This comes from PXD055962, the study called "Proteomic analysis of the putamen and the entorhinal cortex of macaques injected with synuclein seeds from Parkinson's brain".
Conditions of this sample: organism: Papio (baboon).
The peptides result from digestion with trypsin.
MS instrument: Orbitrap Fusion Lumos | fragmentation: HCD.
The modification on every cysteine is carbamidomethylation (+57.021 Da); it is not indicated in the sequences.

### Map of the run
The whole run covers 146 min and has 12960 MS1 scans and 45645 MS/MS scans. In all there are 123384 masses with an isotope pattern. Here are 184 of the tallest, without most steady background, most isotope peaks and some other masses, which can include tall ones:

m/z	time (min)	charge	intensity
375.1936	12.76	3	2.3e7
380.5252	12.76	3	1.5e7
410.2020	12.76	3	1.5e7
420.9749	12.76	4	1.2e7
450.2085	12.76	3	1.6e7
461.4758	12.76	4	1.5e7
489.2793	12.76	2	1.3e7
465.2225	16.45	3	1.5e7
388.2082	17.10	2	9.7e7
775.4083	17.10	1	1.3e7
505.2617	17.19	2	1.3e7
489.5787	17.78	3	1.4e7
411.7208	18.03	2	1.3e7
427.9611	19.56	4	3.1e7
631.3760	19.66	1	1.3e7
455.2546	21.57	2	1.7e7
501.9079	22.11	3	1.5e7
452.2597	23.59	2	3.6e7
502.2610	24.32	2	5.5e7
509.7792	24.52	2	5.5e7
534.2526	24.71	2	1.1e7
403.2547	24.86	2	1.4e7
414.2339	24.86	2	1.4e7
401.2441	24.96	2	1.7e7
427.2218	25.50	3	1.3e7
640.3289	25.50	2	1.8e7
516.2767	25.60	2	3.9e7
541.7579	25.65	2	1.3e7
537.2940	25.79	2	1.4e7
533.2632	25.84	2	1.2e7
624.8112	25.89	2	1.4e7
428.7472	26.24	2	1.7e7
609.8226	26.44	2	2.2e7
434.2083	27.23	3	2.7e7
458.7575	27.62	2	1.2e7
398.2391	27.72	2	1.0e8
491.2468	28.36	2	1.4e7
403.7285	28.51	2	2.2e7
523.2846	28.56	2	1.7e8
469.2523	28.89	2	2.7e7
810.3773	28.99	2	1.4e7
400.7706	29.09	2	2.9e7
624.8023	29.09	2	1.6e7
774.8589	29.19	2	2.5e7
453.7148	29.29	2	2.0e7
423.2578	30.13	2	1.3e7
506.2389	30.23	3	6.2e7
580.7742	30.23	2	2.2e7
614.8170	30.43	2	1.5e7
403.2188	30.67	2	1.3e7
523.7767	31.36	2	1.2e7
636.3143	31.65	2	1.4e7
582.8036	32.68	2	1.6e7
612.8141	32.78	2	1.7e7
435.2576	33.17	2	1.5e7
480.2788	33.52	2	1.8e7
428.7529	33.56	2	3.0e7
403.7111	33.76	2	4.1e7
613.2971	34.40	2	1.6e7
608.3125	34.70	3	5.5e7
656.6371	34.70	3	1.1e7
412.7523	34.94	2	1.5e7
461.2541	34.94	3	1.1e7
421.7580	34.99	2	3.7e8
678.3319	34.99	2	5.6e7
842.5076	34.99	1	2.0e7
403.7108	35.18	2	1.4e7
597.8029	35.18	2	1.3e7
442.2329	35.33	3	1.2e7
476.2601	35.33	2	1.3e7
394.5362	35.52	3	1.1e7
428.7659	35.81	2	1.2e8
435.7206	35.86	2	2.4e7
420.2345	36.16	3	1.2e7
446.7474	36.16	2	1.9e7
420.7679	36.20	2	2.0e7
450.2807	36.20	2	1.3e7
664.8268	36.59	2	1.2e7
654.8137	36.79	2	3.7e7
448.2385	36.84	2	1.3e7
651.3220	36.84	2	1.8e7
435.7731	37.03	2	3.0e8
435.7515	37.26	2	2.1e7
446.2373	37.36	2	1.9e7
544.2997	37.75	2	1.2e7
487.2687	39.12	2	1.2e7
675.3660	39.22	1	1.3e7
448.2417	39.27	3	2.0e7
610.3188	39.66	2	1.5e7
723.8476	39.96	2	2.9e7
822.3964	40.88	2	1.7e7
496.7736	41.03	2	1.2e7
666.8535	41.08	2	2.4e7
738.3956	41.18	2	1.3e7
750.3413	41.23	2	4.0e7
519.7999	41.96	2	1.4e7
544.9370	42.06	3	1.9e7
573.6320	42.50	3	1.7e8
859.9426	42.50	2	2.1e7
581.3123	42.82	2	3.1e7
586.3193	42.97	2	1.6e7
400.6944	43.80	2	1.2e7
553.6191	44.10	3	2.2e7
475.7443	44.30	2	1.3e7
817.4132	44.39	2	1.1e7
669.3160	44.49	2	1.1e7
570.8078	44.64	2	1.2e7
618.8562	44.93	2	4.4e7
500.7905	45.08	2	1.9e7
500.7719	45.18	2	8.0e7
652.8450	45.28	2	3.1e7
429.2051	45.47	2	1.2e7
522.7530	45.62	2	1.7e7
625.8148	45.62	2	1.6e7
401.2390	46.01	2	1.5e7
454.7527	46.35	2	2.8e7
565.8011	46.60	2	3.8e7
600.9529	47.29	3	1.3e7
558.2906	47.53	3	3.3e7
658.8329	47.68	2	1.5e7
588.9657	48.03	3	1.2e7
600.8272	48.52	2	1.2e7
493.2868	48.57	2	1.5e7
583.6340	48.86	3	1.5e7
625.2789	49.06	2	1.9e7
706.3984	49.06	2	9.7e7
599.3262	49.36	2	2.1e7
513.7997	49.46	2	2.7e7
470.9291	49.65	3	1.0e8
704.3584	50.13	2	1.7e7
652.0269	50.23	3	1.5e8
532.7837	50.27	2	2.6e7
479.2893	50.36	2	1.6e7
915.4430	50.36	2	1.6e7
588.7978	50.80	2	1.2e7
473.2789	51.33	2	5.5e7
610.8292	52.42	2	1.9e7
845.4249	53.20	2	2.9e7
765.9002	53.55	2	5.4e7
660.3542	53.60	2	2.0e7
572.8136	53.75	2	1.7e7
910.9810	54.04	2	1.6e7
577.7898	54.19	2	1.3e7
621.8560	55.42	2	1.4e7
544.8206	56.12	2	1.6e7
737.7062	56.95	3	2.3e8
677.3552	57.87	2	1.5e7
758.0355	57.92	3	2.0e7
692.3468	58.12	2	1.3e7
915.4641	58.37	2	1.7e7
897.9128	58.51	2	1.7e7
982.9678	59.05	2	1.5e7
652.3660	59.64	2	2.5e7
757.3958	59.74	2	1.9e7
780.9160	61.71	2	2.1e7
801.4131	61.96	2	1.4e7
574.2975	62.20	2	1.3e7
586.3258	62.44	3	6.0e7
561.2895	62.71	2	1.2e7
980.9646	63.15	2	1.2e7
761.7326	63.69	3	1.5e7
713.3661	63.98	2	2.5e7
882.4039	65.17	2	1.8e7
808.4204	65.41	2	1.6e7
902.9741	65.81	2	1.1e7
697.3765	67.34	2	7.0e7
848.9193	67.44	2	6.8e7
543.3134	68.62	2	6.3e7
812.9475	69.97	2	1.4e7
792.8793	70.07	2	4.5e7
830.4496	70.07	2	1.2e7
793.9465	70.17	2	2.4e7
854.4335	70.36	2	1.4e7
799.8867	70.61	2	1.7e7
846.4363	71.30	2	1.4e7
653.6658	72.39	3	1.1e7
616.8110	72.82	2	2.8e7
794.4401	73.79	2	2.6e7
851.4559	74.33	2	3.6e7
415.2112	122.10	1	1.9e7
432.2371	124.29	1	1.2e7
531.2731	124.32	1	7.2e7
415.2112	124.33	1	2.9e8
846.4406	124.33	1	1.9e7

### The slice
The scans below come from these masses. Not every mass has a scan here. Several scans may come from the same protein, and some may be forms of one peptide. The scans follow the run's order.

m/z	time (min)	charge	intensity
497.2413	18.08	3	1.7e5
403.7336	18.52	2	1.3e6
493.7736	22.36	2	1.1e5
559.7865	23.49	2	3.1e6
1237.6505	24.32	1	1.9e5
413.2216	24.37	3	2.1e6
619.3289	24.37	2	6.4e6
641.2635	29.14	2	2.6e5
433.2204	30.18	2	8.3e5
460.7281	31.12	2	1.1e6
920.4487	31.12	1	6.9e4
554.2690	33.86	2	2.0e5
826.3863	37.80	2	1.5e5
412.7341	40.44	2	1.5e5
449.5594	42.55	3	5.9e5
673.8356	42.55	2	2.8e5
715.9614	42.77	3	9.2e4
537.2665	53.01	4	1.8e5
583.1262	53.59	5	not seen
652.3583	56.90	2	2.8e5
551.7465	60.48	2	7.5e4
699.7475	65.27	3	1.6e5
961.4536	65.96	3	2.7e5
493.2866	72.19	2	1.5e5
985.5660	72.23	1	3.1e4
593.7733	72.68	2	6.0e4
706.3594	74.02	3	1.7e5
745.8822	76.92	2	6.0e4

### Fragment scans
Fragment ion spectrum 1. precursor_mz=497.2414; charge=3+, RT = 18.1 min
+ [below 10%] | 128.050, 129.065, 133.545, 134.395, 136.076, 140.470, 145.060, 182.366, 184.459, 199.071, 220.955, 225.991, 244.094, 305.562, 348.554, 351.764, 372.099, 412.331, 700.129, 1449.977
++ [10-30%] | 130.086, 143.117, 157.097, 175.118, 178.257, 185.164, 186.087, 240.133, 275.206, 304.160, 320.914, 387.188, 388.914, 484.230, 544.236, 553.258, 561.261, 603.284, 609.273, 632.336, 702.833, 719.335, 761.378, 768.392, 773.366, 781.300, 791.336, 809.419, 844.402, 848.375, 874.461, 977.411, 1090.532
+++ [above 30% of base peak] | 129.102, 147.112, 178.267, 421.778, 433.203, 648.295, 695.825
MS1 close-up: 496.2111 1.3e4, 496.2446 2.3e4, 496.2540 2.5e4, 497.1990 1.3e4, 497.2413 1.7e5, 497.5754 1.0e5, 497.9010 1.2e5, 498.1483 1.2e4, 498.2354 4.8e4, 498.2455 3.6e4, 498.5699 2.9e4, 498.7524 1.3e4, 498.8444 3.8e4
Fragment ions:
* 695.825 = y12++
* 129.102 = a2+
* 147.112 = y1+
* 761.378 = y6+
* 874.461 = y7+
* 1090.532 = y9+
* 275.206 = y2+
* 603.284 = y10++
* 632.336 = y5+
* 130.086 = y1-NH3+
* 157.097 = b2+
Proposed peptides:
* VGQDSELENQDKK, confident
Protein: Cytoplasmic dynein 1 intermediate chain 1 (DYNC1I1, A0A8I5N0H5, Papio anubis)

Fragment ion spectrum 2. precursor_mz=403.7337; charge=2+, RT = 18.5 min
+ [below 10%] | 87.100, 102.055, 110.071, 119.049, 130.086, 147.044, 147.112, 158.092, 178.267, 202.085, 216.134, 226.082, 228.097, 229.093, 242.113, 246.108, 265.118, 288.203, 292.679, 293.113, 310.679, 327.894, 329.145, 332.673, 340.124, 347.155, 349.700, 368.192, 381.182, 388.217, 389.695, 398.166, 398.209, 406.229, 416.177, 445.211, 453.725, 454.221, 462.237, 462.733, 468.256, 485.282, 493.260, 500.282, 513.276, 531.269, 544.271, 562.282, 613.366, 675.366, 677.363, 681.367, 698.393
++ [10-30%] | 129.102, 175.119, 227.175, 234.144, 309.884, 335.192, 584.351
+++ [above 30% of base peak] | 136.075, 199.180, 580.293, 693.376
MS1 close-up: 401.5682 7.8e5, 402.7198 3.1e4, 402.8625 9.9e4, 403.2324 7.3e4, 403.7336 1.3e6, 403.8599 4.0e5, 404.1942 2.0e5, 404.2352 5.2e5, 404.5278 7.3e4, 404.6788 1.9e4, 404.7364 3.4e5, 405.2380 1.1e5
Fragment ions:
* 580.293 = y6+
* 199.180 = a2+
* 693.376 = y7+
* 234.144 = y2+
* 335.192 = y3+
* 227.175 = b2+
* 129.102 = y1-H2O+
* 493.260 = y5+
* 562.282 = y6-H2O+
* 406.229 = y4+
* 675.366 = y7-H2O+
* 147.112 = y1+
* 228.097 = internal SSA-H2O
* 216.134 = y2-H2O+
* 347.155 = internal SSAT
* 246.108 = internal SSA
* 130.086 = y1-NH3+
* 388.217 = y4-H2O+
Proposed peptides:
* ILSSATSK, confident
Protein: Vimentin (INA, A0A096P6G7, Papio anubis)

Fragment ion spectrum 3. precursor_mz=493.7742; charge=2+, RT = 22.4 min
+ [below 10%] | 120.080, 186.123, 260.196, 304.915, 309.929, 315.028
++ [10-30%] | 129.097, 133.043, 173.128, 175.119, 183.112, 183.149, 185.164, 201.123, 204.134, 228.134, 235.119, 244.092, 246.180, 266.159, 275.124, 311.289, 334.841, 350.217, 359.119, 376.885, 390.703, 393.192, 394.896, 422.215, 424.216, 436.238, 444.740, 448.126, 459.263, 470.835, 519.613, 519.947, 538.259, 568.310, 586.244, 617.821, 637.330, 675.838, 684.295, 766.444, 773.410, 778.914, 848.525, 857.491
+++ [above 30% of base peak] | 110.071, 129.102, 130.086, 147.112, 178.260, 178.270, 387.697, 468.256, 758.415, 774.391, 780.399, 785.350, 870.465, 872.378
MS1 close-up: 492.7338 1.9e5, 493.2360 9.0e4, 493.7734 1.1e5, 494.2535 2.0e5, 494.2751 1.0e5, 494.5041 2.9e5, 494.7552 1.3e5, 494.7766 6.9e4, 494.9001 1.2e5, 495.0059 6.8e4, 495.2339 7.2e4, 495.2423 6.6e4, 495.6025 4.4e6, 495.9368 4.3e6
Fragment ions:
* 387.697 = y7++
* 129.102 = y1-H2O+
* 147.112 = y1+
* 110.071 = immonium H
* 130.086 = y1-NH3+
* 774.391 = y7+
* 185.164 = a2+
* 538.259 = y5+
* 637.330 = y6+
* 204.134 = y2+
* 350.217 = b3+
* 424.216 = y4+
* 186.123 = y2-H2O+
Proposed peptides:
* VIHVNGYGK, confident
Protein: Dihydrolipoyl dehydrogenase (DLD, A0A096NF79, Papio anubis)

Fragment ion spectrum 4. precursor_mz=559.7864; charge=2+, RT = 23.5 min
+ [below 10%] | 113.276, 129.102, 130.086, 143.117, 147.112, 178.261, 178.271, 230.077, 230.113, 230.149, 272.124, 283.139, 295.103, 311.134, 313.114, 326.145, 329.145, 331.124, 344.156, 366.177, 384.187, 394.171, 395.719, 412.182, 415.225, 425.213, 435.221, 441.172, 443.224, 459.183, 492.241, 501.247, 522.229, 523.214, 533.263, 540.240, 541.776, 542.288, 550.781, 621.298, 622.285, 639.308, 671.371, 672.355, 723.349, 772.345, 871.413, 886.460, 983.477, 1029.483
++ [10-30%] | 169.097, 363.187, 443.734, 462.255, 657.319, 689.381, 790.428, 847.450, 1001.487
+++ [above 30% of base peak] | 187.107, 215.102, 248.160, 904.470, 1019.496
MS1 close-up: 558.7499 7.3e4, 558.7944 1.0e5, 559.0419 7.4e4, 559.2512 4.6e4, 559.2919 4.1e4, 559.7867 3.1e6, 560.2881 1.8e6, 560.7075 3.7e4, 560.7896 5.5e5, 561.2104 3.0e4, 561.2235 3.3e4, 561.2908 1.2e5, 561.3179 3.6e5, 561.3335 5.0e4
Fragment ions:
* 904.470 = y9+
* 1019.496 = y10+
* 215.102 = b2+
* 248.160 = y2+
* 187.107 = a2+
* 462.255 = y4+
* 363.187 = y3+
* 689.381 = y6+
* 1001.487 = y10-H2O+
* 790.428 = y7+
* 847.450 = y8+
* 443.734 = y9-H2O++
* 657.319 = b7+
* 886.460 = y9-H2O+
* 672.355 = y6-NH3+
* 639.308 = b7-H2O+
* 272.124 = b3+
* 147.112 = y1+
* 540.240 = b6-H2O+
* 129.102 = y1-H2O+
* 501.247 = y10-H2O++
* 550.781 = precursor-H2O++
* 412.182 = b5-H2O+
* 230.149 = y2-H2O+
* 415.225 = y8-H2O++
* 671.371 = y6-H2O+
* 331.124 = internal DGGT
* 311.134 = b4-H2O+
* 130.086 = y1-NH3+
* 230.113 = internal TQ
* 329.145 = b4+
* 230.077 = internal DGG
* 344.156 = internal GGTQ
* 871.413 = b9+
* 395.719 = y7++
Proposed peptides:
* VDGGTQVVDTK, confident
Protein: Dihydrolipoyl dehydrogenase (DLD, A0A096NF79, Papio anubis)

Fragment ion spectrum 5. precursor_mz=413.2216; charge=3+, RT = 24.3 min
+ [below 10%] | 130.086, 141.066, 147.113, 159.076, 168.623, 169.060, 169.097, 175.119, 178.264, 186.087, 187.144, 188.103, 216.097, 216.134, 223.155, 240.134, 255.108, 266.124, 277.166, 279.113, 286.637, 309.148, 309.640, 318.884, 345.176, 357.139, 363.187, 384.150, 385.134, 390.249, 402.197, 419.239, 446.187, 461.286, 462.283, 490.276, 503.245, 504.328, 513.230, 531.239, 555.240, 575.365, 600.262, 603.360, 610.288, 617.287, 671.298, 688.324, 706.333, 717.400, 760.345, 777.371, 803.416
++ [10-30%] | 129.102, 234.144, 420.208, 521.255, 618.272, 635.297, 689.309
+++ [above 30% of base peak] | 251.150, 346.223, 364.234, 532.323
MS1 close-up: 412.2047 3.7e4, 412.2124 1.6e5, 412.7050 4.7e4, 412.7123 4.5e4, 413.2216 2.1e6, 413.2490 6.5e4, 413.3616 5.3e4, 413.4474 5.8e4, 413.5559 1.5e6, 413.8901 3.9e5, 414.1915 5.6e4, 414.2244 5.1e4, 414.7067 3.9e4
Fragment ions:
* 364.234 = b3+
* 251.150 = b2+
* 532.323 = b5+
* 346.223 = b3-H2O+
* 234.144 = y2+
* 420.208 = y4+
* 521.255 = y5+
* 635.297 = y6+
* 618.272 = y6-NH3+
* 129.102 = y1-H2O+
* 689.309 = y7-NH3+
* 223.155 = a2+
* 603.360 = b6+
* 617.287 = y6-H2O+
* 147.113 = y1+
* 706.333 = y7+
* 309.148 = y6-H2O++
* 345.176 = y3-H2O+
* 216.134 = y2-H2O+
* 688.324 = y7-H2O+
* 504.328 = a5+
* 216.097 = internal NT
* 760.345 = y8-NH3+
* 503.245 = y5-H2O+
* 130.086 = y1-NH3+
* 363.187 = y3+
* 309.640 = y6-NH3++
* 186.087 = internal AN
* 717.400 = b7+
* 159.076 = internal TG
* 141.066 = internal TG-H2O
* 461.286 = b4+
* 188.103 = internal NT-CO
* 169.097 = internal PA
* 402.197 = y4-H2O+
* 575.365 = a6+
* 240.134 = internal PAA
* 777.371 = y8+
Proposed peptides:
* HLIPAANTGESK, confident
Protein: 14-3-3 protein epsilon (YWHAE, A0A096P296, Papio anubis)

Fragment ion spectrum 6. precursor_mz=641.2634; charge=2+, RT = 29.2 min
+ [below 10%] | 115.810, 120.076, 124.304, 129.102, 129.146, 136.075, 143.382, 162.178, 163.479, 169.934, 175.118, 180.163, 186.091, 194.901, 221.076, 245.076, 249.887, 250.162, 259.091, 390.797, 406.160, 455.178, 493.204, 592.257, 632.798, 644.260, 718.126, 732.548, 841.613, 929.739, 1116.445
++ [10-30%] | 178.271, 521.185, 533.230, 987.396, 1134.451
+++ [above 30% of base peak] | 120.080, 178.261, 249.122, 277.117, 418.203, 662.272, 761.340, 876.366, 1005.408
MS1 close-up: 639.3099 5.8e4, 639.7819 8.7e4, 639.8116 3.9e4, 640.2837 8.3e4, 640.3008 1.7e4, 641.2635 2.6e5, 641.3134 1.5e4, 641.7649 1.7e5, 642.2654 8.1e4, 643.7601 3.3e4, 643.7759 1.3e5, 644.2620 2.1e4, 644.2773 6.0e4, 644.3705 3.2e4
Fragment ions:
* 1005.408 = y9+
* 249.122 = a2+
* 662.272 = y6+
* 120.080 = immonium F
* 277.117 = b2+
* 876.366 = y8+
* 761.340 = y7+
* 418.203 = y4+
* 533.230 = y5+
* 1134.451 = y10+
* 987.396 = y9-H2O+
* 521.185 = b4+
* 1116.445 = y10-H2O+
* 406.160 = b3+
* 175.118 = y1+
* 245.076 = internal ED
* 644.260 = y6-H2O+
* 259.091 = internal EE
Proposed peptides:
* FEEDVEDGGER, confident
Protein: Anion exchange protein (SLC4A10, A0A2I3MM53, Papio anubis)

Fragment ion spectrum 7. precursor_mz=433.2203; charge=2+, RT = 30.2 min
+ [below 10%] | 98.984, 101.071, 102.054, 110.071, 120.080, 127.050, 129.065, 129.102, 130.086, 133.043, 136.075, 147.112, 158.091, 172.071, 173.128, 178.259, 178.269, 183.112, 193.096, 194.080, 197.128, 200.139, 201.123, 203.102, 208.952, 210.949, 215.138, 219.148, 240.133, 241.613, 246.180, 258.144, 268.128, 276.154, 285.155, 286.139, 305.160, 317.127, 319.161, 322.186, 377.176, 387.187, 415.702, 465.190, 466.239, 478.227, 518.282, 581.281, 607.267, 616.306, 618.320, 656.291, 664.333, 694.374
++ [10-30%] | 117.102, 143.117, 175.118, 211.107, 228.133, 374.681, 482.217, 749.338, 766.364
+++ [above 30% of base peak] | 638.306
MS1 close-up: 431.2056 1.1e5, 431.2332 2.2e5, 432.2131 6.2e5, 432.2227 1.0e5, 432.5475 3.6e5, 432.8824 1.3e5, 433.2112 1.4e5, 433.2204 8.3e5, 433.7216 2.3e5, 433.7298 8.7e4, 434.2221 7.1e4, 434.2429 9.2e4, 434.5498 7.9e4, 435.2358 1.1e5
Fragment ions:
* 638.306 = y5+
* 749.338 = y6-NH3+
* 482.217 = y3+
* 228.133 = b2+
* 175.118 = y1+
* 766.364 = y6+
* 211.107 = b2-NH3+
* 322.186 = y2+
* 581.281 = y4+
* 120.080 = immonium F
* 285.155 = b3+
* 465.190 = y3-NH3+
* 305.160 = y2-NH3+
* 317.127 = internal GVC
* 133.043 = immonium C(cam)
* 101.071 = immonium Q
* 200.139 = a2+
* 268.128 = b3-NH3+
* 158.091 = y1-NH3+
Proposed peptides:
* VQGVCFR, confident
Protein: Acylphosphatase (ACYP2, A0A8I5NP09, Papio anubis)

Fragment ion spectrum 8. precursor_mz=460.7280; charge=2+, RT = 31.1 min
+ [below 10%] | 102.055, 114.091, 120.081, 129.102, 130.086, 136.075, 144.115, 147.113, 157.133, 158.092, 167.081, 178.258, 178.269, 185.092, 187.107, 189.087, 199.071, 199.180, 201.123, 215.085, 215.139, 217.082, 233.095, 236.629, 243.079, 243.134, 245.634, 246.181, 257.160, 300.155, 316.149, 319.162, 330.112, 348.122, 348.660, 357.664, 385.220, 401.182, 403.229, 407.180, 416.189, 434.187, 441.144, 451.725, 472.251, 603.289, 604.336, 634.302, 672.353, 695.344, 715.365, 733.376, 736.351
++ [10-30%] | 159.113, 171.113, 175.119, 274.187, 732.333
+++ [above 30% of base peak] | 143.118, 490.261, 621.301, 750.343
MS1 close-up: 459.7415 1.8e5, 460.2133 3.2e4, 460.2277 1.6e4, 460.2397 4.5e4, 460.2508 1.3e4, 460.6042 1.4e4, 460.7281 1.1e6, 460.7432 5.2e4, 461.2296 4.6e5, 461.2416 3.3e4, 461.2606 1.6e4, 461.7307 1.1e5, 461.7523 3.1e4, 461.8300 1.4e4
Fragment ions:
* 143.118 = a2+
* 750.343 = y6+
* 621.301 = y5+
* 490.261 = y4+
* 274.187 = y2+
* 171.113 = b2+
* 732.333 = y6-H2O+
* 175.119 = y1+
* 300.155 = b3+
* 403.229 = y3+
* 102.055 = immonium E
* 257.160 = y2-NH3+
* 217.082 = internal SE
* 245.634 = y4++
* 330.112 = internal EMS-H2O
* 215.139 = internal IE-CO
* 451.725 = precursor-H2O++
* 199.071 = internal SE-H2O
* 236.629 = y4-H2O++
* 385.220 = y3-H2O+
* 603.289 = y5-H2O+
* 316.149 = internal SEV
* 158.092 = y1-NH3+
* 472.251 = y4-H2O+
* 243.134 = internal IE
* 189.087 = internal SE-CO
* 348.122 = internal EMS
Proposed peptides:
* GIEMSEVR, confident
Protein: Dihydrolipoyl dehydrogenase (DLD, A0A096NF79, Papio anubis)

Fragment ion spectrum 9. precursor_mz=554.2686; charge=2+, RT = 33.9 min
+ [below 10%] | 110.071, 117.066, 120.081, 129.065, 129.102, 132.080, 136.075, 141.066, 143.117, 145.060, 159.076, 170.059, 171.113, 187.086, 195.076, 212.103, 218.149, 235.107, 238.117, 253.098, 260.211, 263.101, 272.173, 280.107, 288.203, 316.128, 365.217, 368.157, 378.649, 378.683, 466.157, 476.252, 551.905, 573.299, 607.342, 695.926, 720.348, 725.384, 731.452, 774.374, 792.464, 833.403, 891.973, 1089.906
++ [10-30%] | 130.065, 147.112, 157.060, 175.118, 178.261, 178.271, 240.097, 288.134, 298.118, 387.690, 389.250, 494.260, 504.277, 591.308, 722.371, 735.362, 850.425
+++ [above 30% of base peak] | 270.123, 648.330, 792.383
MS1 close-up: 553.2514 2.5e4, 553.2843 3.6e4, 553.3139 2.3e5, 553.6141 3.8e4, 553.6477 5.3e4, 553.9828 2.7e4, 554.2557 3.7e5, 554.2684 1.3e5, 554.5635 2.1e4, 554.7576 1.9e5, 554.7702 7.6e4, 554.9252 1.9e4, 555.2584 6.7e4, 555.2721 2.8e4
Fragment ions:
* 722.371 = y6+
* 494.260 = y4+
* 240.097 = b2-H2O+
* 850.425 = y7+
* 147.112 = y1+
* 365.217 = y3+
* 833.403 = y7-NH3+
* 129.102 = y1-H2O+
* 607.342 = y5+
* 120.081 = immonium F
* 218.149 = y2+
* 368.157 = b3-H2O+
* 476.252 = y4-H2O+
Proposed peptides:
* EQQDLEFAK, confident
Protein: 26S proteasome non-ATPase regulatory subunit 3 (PSMD3, A0A096P5D9, Papio anubis)
Probably co-isolated: EWGSGSDTLR (2+), giving y1+ 175.118, y2+ 288.203, b2+ 316.128, y3+ 389.250, y4+ 504.277, y5+ 591.308, y6+ 648.330, y7+ 735.362, y8+ 792.383

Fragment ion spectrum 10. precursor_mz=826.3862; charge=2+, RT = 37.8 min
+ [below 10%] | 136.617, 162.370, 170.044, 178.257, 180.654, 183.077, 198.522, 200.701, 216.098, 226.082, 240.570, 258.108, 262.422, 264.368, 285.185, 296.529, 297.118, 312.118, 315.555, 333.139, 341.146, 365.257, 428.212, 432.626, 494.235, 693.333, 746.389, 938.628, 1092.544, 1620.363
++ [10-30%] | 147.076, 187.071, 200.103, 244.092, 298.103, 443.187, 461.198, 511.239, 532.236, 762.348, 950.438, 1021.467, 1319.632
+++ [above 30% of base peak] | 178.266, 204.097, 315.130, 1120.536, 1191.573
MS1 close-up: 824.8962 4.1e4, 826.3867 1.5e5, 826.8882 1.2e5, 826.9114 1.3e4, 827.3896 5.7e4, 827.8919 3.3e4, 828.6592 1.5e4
Fragment ions:
* 315.130 = b3+
* 1120.536 = b11+
* 204.097 = y2+
* 1191.573 = b12+
* 244.092 = b2+
* 1021.467 = b10+
* 147.076 = y1+
* 1319.632 = b13+
* 187.071 = y2-NH3+
* 298.103 = b3-NH3+
* 200.103 = internal QA
* 461.198 = y4+
* 532.236 = y5+
* 443.187 = y4-H2O+
* 950.438 = b9+
* 511.239 = b10++
* 297.118 = b3-H2O+
* 258.108 = internal QE
* 428.212 = b4+
* 333.139 = y3+
* 216.098 = a2+
* 226.082 = b2-H2O+
* 1092.544 = a11+
Proposed peptides:
* NEAIQAAHDAVAQEGQ, confident
Protein: Ubiquitin carboxyl-terminal hydrolase (UCHL1, A0A096MWM7, Papio anubis)

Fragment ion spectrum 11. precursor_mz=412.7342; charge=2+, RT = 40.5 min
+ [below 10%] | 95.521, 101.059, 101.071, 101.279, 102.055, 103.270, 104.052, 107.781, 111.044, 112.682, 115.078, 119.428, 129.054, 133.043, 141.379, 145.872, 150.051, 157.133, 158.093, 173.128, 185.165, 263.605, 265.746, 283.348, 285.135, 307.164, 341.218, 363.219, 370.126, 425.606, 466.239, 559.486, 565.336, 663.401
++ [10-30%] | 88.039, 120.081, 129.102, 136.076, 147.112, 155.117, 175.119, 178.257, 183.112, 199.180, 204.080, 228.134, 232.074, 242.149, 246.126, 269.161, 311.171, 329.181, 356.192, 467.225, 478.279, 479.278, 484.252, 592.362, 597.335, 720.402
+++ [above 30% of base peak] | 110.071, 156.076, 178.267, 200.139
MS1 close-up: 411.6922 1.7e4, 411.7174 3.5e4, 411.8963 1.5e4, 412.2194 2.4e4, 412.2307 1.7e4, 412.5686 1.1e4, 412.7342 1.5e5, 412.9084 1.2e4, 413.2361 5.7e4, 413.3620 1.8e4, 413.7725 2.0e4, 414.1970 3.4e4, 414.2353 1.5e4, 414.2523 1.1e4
Fragment ions:
* 200.139 = a2+
* 156.076 = y1+
* 110.071 = immonium H
* 597.335 = y5+
* 356.192 = y3+
* 467.225 = y4-NH3+
* 269.161 = y2+
* 484.252 = y4+
* 311.171 = internal LQS-H2O
* 329.181 = internal LQS
* 228.134 = b2+
* 466.239 = y4-H2O+
* 341.218 = b3+
* 101.071 = immonium Q
Proposed peptides:
* NLLQSIH, confident
Protein: ERO1-like protein alpha (ERO1A, A0A096NV22, Papio anubis)

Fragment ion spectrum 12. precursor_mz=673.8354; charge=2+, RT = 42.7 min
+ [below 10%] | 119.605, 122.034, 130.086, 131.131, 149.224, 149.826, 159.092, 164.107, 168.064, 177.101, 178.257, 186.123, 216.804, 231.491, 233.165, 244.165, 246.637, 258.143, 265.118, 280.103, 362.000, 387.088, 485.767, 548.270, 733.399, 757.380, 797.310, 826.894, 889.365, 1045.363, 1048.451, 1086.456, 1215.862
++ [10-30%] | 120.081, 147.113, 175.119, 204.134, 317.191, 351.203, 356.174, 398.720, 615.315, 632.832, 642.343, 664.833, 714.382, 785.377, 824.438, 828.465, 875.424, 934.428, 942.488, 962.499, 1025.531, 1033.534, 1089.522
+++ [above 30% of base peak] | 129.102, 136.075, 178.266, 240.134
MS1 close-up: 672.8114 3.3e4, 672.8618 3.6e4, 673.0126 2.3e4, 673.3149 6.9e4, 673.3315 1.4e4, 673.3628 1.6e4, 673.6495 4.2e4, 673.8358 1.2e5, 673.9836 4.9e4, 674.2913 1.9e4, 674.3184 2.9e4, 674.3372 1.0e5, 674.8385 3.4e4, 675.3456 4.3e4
Fragment ions:
* 136.075 = immonium Y
* 129.102 = y1-H2O+
* 240.134 = b2-H2O+
* 664.833 = precursor-H2O++
* 1025.531 = y9-CH4SO+
* 204.134 = y2+
* 714.382 = y6+
* 1089.522 = y9+
* 942.488 = y8+
* 351.203 = y3+
* 615.315 = y5+
* 120.081 = immonium F
* 147.113 = y1+
* 130.086 = y1-NH3+
* 186.123 = y2-H2O+
* 258.143 = b2+
Proposed peptides:
* EKM[Oxidation]DLVTYFGK, confident
Protein: 2',3'-cyclic-nucleotide 3'-phosphodiesterase (CNP, A0A096P5R1, Papio anubis)

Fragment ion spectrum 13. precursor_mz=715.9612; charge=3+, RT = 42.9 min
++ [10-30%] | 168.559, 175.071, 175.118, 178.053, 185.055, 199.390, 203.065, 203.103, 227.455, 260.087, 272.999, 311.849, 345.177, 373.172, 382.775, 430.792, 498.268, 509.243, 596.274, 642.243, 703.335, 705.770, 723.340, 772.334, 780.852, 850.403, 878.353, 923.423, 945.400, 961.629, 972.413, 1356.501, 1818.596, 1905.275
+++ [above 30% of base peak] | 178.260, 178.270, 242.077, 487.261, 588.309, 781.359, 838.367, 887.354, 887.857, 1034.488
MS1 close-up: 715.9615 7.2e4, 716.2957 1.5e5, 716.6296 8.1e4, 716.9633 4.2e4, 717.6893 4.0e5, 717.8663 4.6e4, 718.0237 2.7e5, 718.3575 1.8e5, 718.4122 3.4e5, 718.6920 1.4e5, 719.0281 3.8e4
Fragment ions:
* 588.309 = y5+
* 838.367 = y15-H3PO4++
* 242.077 = b3-H2O+
* 887.857 = y15++ iso1
* 487.261 = y4+
* 1034.488 = y9+
* 887.354 = y15++
* 175.071 = a2+
* 185.055 = b2-H2O+
* 923.423 = y17-H3PO4++
* 703.335 = y6+
* 345.177 = a4+
* 972.413 = y17++
* 203.065 = b2+
* 772.334 = y13++
* 723.340 = y13-H3PO4++
* 260.087 = b3+
* 175.118 = y1+
* 780.852 = y14-H3PO4++
* 850.403 = y7+
* 878.353 = y15-H2O++
* 373.172 = b4+
Proposed peptides:
* DSGLDDGRES[Phospho]PSFDTPSQR, confident
Protein: Anion exchange protein (SLC4A10, A0A2I3MM53, Papio anubis)

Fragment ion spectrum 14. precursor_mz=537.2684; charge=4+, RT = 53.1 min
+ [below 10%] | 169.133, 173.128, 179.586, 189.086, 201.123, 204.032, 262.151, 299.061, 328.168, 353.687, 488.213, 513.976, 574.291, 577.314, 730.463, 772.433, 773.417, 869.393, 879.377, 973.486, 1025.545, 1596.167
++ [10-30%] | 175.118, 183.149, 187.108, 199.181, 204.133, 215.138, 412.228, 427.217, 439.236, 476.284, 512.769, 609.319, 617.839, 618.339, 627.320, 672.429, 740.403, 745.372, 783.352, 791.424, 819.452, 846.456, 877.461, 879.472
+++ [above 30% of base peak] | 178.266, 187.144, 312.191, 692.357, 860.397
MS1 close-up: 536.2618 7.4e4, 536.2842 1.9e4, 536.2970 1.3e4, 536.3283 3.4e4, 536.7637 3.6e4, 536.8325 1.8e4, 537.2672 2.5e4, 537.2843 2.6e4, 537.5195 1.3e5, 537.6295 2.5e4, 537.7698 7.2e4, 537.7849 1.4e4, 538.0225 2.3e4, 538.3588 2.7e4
Fragment ions:
* 312.191 = b3+
* 412.228 = y10+++
* 618.339 = y10++ iso1
* 175.118 = y1+
* 427.217 = b4+
* 617.839 = y10++
* 512.769 = y8++
* 627.320 = y5+
* 740.403 = y6+
* 183.149 = a2+
* 783.352 = b8+
* 439.236 = y7++
* 877.461 = y7+
Proposed peptides:
* LPTDPSGDEPIFHISHIDR, confident
Protein: Intersectin-1 (ITSN1, A9CB04, Papio anubis)

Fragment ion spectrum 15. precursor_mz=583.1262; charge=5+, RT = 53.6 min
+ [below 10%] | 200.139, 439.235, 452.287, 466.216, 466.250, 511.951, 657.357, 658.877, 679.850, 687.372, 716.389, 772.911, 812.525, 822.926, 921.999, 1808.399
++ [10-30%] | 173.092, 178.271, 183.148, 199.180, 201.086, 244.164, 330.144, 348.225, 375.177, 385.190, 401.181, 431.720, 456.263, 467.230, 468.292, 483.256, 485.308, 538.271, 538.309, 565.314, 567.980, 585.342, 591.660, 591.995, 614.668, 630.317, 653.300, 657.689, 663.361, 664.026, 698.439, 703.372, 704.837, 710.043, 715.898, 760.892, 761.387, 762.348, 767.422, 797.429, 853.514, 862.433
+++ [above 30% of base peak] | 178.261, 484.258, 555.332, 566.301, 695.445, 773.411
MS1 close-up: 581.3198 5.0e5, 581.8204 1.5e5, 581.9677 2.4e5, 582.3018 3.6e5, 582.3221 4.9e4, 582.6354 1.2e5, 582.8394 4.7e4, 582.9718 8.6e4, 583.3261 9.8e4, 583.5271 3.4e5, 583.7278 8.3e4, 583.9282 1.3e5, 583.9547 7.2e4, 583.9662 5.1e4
Fragment ions:
* 695.445 = y7+
* 348.225 = y7++
* 767.422 = b13++
* 853.514 = y9+
* 591.995 = b16+++ iso1
* 375.177 = b6++
* 485.308 = y5+
* 663.361 = b18+++
* 244.164 = y2+
* 862.433 = b7+
* 431.720 = b7++
* 591.660 = b16+++
* 567.980 = b15+++
* 511.951 = b13+++
* 466.216 = b4+
* 921.999 = b17-NH3++
Proposed peptides:
* RGDHPWIPKPVHIPAASQASAPILGAPK, probable
Protein: Microtubule associated protein 6 (MAP6, A0A8I5NZJ8, Papio anubis)

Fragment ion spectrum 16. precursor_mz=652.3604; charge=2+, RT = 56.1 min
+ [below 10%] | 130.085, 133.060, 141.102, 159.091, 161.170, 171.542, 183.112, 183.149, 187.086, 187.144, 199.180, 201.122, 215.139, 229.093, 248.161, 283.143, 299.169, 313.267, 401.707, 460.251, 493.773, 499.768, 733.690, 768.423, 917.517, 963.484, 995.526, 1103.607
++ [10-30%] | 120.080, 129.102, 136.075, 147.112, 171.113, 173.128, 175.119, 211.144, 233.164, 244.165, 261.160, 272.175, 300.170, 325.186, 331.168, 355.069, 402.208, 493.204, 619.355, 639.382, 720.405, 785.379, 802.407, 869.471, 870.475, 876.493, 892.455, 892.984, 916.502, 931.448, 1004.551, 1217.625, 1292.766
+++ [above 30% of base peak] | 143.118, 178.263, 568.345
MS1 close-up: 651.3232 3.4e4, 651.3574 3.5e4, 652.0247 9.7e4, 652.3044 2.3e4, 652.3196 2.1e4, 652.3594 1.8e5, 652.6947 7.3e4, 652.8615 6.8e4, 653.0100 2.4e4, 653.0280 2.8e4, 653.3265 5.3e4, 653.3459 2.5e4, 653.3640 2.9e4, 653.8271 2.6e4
Fragment ions:
* 876.493 = y8+
* 1004.551 = y9+
* 300.170 = b2+
* 136.075 = immonium Y
* 272.175 = a2+
* 720.405 = y6+
* 619.355 = y5+
* 175.119 = y1+
* 159.091 = immonium W
* 493.773 = y9-H2O++
Proposed peptides:
* LWQGVTPAIYR, confident
Protein: Mitochondrial uncoupling protein 4 (SLC25A27, A0A096NIT2, Papio anubis)

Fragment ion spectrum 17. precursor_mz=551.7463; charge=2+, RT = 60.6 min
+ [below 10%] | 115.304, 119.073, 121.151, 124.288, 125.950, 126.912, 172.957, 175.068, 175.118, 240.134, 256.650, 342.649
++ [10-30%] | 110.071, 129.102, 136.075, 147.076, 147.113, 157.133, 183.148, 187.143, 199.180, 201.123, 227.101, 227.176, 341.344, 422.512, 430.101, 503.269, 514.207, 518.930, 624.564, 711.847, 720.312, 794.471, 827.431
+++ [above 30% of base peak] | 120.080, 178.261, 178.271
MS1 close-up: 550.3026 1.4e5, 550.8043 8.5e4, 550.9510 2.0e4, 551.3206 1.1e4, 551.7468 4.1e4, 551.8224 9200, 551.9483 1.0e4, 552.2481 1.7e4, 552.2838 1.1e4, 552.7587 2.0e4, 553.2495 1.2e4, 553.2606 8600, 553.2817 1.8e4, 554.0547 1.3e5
Fragment ions: -
Proposed peptides: no confident match

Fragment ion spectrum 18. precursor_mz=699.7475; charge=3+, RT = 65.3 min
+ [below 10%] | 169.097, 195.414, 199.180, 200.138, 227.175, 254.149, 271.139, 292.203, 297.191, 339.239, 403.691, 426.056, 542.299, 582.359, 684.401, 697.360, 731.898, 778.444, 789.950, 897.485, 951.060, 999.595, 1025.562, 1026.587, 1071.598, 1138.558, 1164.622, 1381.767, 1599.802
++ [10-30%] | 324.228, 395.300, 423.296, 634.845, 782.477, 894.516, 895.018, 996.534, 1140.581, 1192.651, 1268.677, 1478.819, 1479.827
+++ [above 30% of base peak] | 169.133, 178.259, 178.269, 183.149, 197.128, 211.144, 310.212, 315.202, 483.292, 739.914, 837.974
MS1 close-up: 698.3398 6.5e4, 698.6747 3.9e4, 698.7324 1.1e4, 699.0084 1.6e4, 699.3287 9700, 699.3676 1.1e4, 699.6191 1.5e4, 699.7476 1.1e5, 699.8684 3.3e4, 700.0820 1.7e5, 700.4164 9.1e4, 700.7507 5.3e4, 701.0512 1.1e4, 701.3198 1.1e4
Fragment ions:
* 739.914 = y14++
* 837.974 = y16++
* 483.292 = y5+
* 310.212 = b3+
* 211.144 = internal PI
* 197.128 = b2+
* 315.202 = y3+
* 169.133 = a2+
* 183.149 = internal PI-CO
* 324.228 = internal PII
* 423.296 = b4+
* 895.018 = y17++ iso1
* 395.300 = a4+
* 1479.827 = y14+ iso1
* 1478.819 = y14+
* 894.516 = y17++
* 1140.581 = y11+
* 634.845 = y12++
* 1268.677 = y12+
* 782.477 = y8+
* 951.060 = y18++
* 339.239 = internal PLK
* 1381.767 = y13+
* 582.359 = y6+
* 199.180 = internal II-CO
* 1025.562 = y10+
* 227.175 = internal II
* 292.203 = b3-H2O+
* 200.138 = y2-H2O+
* 169.097 = internal PA
* 297.191 = y3-H2O+
Proposed peptides:
* VPIIPVPLKDQDSLVPAPAK, confident
Protein: Microtubule associated protein 6 (MAP6, A0A8I5NZJ8, Papio anubis)

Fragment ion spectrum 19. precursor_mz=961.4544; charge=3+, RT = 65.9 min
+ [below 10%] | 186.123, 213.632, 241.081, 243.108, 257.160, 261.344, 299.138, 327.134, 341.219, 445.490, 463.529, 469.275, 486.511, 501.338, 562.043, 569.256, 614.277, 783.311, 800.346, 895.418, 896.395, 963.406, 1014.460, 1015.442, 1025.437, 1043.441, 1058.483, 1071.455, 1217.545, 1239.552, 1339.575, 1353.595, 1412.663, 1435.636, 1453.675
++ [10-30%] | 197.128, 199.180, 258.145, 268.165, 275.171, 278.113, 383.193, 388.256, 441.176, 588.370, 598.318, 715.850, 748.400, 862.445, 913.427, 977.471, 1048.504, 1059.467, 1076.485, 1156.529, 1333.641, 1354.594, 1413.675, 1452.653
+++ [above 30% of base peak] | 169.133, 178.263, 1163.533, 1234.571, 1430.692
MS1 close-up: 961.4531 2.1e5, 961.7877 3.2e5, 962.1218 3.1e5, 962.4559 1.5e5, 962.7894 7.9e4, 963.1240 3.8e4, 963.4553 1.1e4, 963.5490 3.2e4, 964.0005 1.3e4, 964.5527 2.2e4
Fragment ions:
* 1430.692 = y13+
* 1234.571 = y11+
* 169.133 = internal VP-CO
* 1163.533 = y10+
* 197.128 = internal VP
* 1076.485 = b9+
* 1048.504 = y9+
* 715.850 = y13++
* 977.471 = y8+
* 1059.467 = b9-NH3+
* 278.113 = internal YN
* 913.427 = b8+
* 388.256 = y3+
* 862.445 = y7+
* 588.370 = y5+
* 1452.653 = b12+
* 268.165 = internal PVA
* 275.171 = y2+
* 441.176 = internal YYN
* 748.400 = y6+
* 383.193 = internal PVAD
* 1413.675 = y13-NH3+
* 598.318 = b5+
* 258.145 = y2-NH3+
* 1333.641 = y12+
* 199.180 = a2+
* 1354.594 = b11+ iso1
* 501.338 = y4+
* 1353.595 = b11+
* 1239.552 = b10+
* 469.275 = b4+
* 1435.636 = b12-NH3+
* 569.256 = internal PVADAD
* 896.395 = b8-NH3+
* 299.138 = internal YY-CO
* 257.160 = y2-H2O+
* 243.108 = internal NQ
* 1058.483 = b9-H2O+
* 895.418 = b8-H2O+
* 1217.545 = y11-NH3+
* 341.219 = b3+
* 327.134 = internal YY
Proposed peptides:
* LLNQEEGEYYNVPVADADNCSLLQK, confident
Protein: Protein kinase C (PRKCG, A0A0A0MVI8, Papio anubis)

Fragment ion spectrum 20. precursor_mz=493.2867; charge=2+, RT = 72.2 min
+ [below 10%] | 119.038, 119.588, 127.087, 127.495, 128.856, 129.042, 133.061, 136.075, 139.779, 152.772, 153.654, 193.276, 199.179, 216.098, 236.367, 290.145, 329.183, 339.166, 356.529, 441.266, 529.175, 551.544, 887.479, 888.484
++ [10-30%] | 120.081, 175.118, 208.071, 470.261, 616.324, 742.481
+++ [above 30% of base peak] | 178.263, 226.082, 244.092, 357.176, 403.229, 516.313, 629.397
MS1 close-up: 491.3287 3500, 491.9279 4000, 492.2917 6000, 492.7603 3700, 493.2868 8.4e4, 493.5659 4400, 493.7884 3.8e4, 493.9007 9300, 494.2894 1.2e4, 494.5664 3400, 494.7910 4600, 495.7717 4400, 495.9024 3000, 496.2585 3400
Fragment ions:
* 516.313 = y4+
* 629.397 = y5+
* 244.092 = b2+
* 357.176 = b3+
* 226.082 = b2-H2O+
* 403.229 = y3+
* 742.481 = y6+
* 470.261 = b4+
* 216.098 = a2+
* 329.183 = a3+
* 339.166 = b3-H2O+
Proposed peptides:
* ENILLQQK, confident
Protein: Flagellum associated containing coiled-coil domains 1 (FLACC1, A0A096N1S3, Papio anubis)

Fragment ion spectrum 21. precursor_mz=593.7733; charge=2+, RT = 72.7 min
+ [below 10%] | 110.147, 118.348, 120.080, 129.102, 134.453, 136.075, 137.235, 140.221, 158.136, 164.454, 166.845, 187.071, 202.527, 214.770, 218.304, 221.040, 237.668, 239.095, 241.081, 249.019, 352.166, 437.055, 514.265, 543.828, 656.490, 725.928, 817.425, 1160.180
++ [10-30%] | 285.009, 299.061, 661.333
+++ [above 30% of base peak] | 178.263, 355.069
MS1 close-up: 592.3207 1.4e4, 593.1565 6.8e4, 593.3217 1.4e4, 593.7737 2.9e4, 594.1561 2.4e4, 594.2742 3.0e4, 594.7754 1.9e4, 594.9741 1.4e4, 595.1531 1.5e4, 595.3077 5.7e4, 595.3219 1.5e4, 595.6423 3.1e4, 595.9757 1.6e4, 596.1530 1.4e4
Fragment ions:
* 661.333 = y5+
* 514.265 = y4+
* 120.080 = immonium F
* 817.425 = y7+
* 129.102 = y1-H2O+
* 241.081 = b2+
* 136.075 = immonium Y
Proposed peptides:
* [Gln->pyro-Glu]-QEEGVFGFYK, probable
Protein: Mitochondrial outer membrane protein SLC25A46 (SLC25A46, A0A096MMM2, Papio anubis)

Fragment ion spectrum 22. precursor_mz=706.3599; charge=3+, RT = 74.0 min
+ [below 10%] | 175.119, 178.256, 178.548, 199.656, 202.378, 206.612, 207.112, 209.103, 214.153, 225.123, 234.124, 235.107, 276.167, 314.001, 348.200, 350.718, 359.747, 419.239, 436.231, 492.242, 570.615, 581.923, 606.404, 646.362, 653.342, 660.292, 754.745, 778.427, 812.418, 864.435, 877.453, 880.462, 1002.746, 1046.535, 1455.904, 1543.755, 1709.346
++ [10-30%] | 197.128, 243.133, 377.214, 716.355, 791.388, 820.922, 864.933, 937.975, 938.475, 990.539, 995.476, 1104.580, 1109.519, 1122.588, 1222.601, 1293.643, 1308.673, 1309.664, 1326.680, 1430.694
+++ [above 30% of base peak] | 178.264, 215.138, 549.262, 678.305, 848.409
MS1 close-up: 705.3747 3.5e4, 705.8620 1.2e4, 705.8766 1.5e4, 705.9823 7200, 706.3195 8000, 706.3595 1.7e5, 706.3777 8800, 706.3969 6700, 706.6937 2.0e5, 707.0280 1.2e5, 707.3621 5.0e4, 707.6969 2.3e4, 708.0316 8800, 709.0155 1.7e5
Fragment ions:
* 678.305 = y6+
* 549.262 = y5+
* 215.138 = a2+
* 848.409 = y8+
* 791.388 = y7+
* 938.475 = y17++ iso1
* 243.133 = b2+
* 1109.519 = y10+
* 377.214 = y3+
* 1104.580 = b10-H2O+
* 995.476 = y9+
* 820.922 = y15++
* 1309.664 = b12-NH3+
* 1222.601 = y11+
* 1293.643 = y12+
* 990.539 = b9-H2O+
* 1308.673 = b12-H2O+
* 1326.680 = b12+
* 864.933 = y16++ iso1
* 937.975 = y17++
* 1122.588 = b10+
* 1430.694 = y13+
* 877.453 = b8-H2O+
* 419.239 = internal PLHA
* 864.435 = y16++
* 660.292 = y6-H2O+
* 276.167 = y2+
* 175.119 = y1+
* 492.242 = y4+
* 235.107 = internal FS
* 436.231 = internal HALN
* 225.123 = b2-H2O+
* 207.112 = internal FS-CO
* 348.200 = internal PLH
* 209.103 = internal HA
* 646.362 = internal PLHALN
Proposed peptides:
* ELFSPLHALNFGIEGDTTR, confident
Protein: Platelet-activating factor acetylhydrolase IB subunit alpha2 (PAFAH1B2, A0A2I3N611, Papio anubis)

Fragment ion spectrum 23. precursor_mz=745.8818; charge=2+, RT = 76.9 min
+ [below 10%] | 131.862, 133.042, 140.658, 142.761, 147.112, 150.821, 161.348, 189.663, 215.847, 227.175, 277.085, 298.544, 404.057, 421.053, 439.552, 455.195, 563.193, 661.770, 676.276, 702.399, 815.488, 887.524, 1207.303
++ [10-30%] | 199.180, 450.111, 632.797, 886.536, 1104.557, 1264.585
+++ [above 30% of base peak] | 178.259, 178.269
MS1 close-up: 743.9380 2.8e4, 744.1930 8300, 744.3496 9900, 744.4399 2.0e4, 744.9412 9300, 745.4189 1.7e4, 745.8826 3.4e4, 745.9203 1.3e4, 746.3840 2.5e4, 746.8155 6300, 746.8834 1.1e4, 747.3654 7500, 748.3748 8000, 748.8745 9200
Fragment ions: -
Proposed peptides: unknown

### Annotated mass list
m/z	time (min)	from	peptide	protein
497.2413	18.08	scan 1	VGQDSELENQDKK	DYNC1I1
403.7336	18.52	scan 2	ILSSATSK	INA
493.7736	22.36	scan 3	VIHVNGYGK	DLD
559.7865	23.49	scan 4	VDGGTQVVDTK	DLD
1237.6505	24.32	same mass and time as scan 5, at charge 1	HLIPAANTGESK	YWHAE
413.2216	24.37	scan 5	HLIPAANTGESK	YWHAE
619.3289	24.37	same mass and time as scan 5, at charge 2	HLIPAANTGESK	YWHAE
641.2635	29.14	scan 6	FEEDVEDGGER	SLC4A10
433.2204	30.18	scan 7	VQGVCFR	ACYP2
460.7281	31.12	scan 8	GIEMSEVR	DLD
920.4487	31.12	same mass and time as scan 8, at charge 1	GIEMSEVR	DLD
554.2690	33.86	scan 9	EQQDLEFAK	PSMD3
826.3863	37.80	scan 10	NEAIQAAHDAVAQEGQ	UCHL1
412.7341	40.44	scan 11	NLLQSIH	ERO1A
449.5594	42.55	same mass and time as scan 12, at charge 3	EKM[Oxidation]DLVTYFGK	CNP
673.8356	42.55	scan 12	EKM[Oxidation]DLVTYFGK	CNP
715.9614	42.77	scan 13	DSGLDDGRES[Phospho]PSFDTPSQR	SLC4A10
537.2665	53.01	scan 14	LPTDPSGDEPIFHISHIDR	ITSN1
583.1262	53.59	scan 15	RGDHPWIPKPVHIPAASQASAPILGAPK	MAP6
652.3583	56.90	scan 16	LWQGVTPAIYR	SLC25A27
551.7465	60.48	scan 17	unassigned	-
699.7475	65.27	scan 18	VPIIPVPLKDQDSLVPAPAK	MAP6
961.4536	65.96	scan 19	LLNQEEGEYYNVPVADADNCSLLQK	PRKCG
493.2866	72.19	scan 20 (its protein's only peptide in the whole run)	ENILLQQK	FLACC1 (rests on one peptide)
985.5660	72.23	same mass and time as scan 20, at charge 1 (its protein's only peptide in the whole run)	ENILLQQK	FLACC1 (rests on one peptide)
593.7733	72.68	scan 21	[Gln->pyro-Glu]-QEEGVFGFYK	SLC25A46
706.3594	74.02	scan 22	ELFSPLHALNFGIEGDTTR	PAFAH1B2
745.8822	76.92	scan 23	unassigned	-

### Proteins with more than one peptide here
- Scans 3, 4 and 8: 3 peptides of Dihydrolipoyl dehydrogenase (DLD, A0A096NF79, Papio anubis). These scans cover residues 110-117, 147-155 and 167-177 of its 509 residues.
- Scans 6 and 13: 2 peptides of Anion exchange protein (SLC4A10, A0A2I3MM53, Papio anubis). These scans cover residues 80-98 and 143-153 of its 1136 residues.
- Scans 15 and 18: 2 peptides of Microtubule associated protein 6 (MAP6, A0A8I5NZJ8, Papio anubis). These scans cover residues 169-196 and 729-748 of its 792 residues.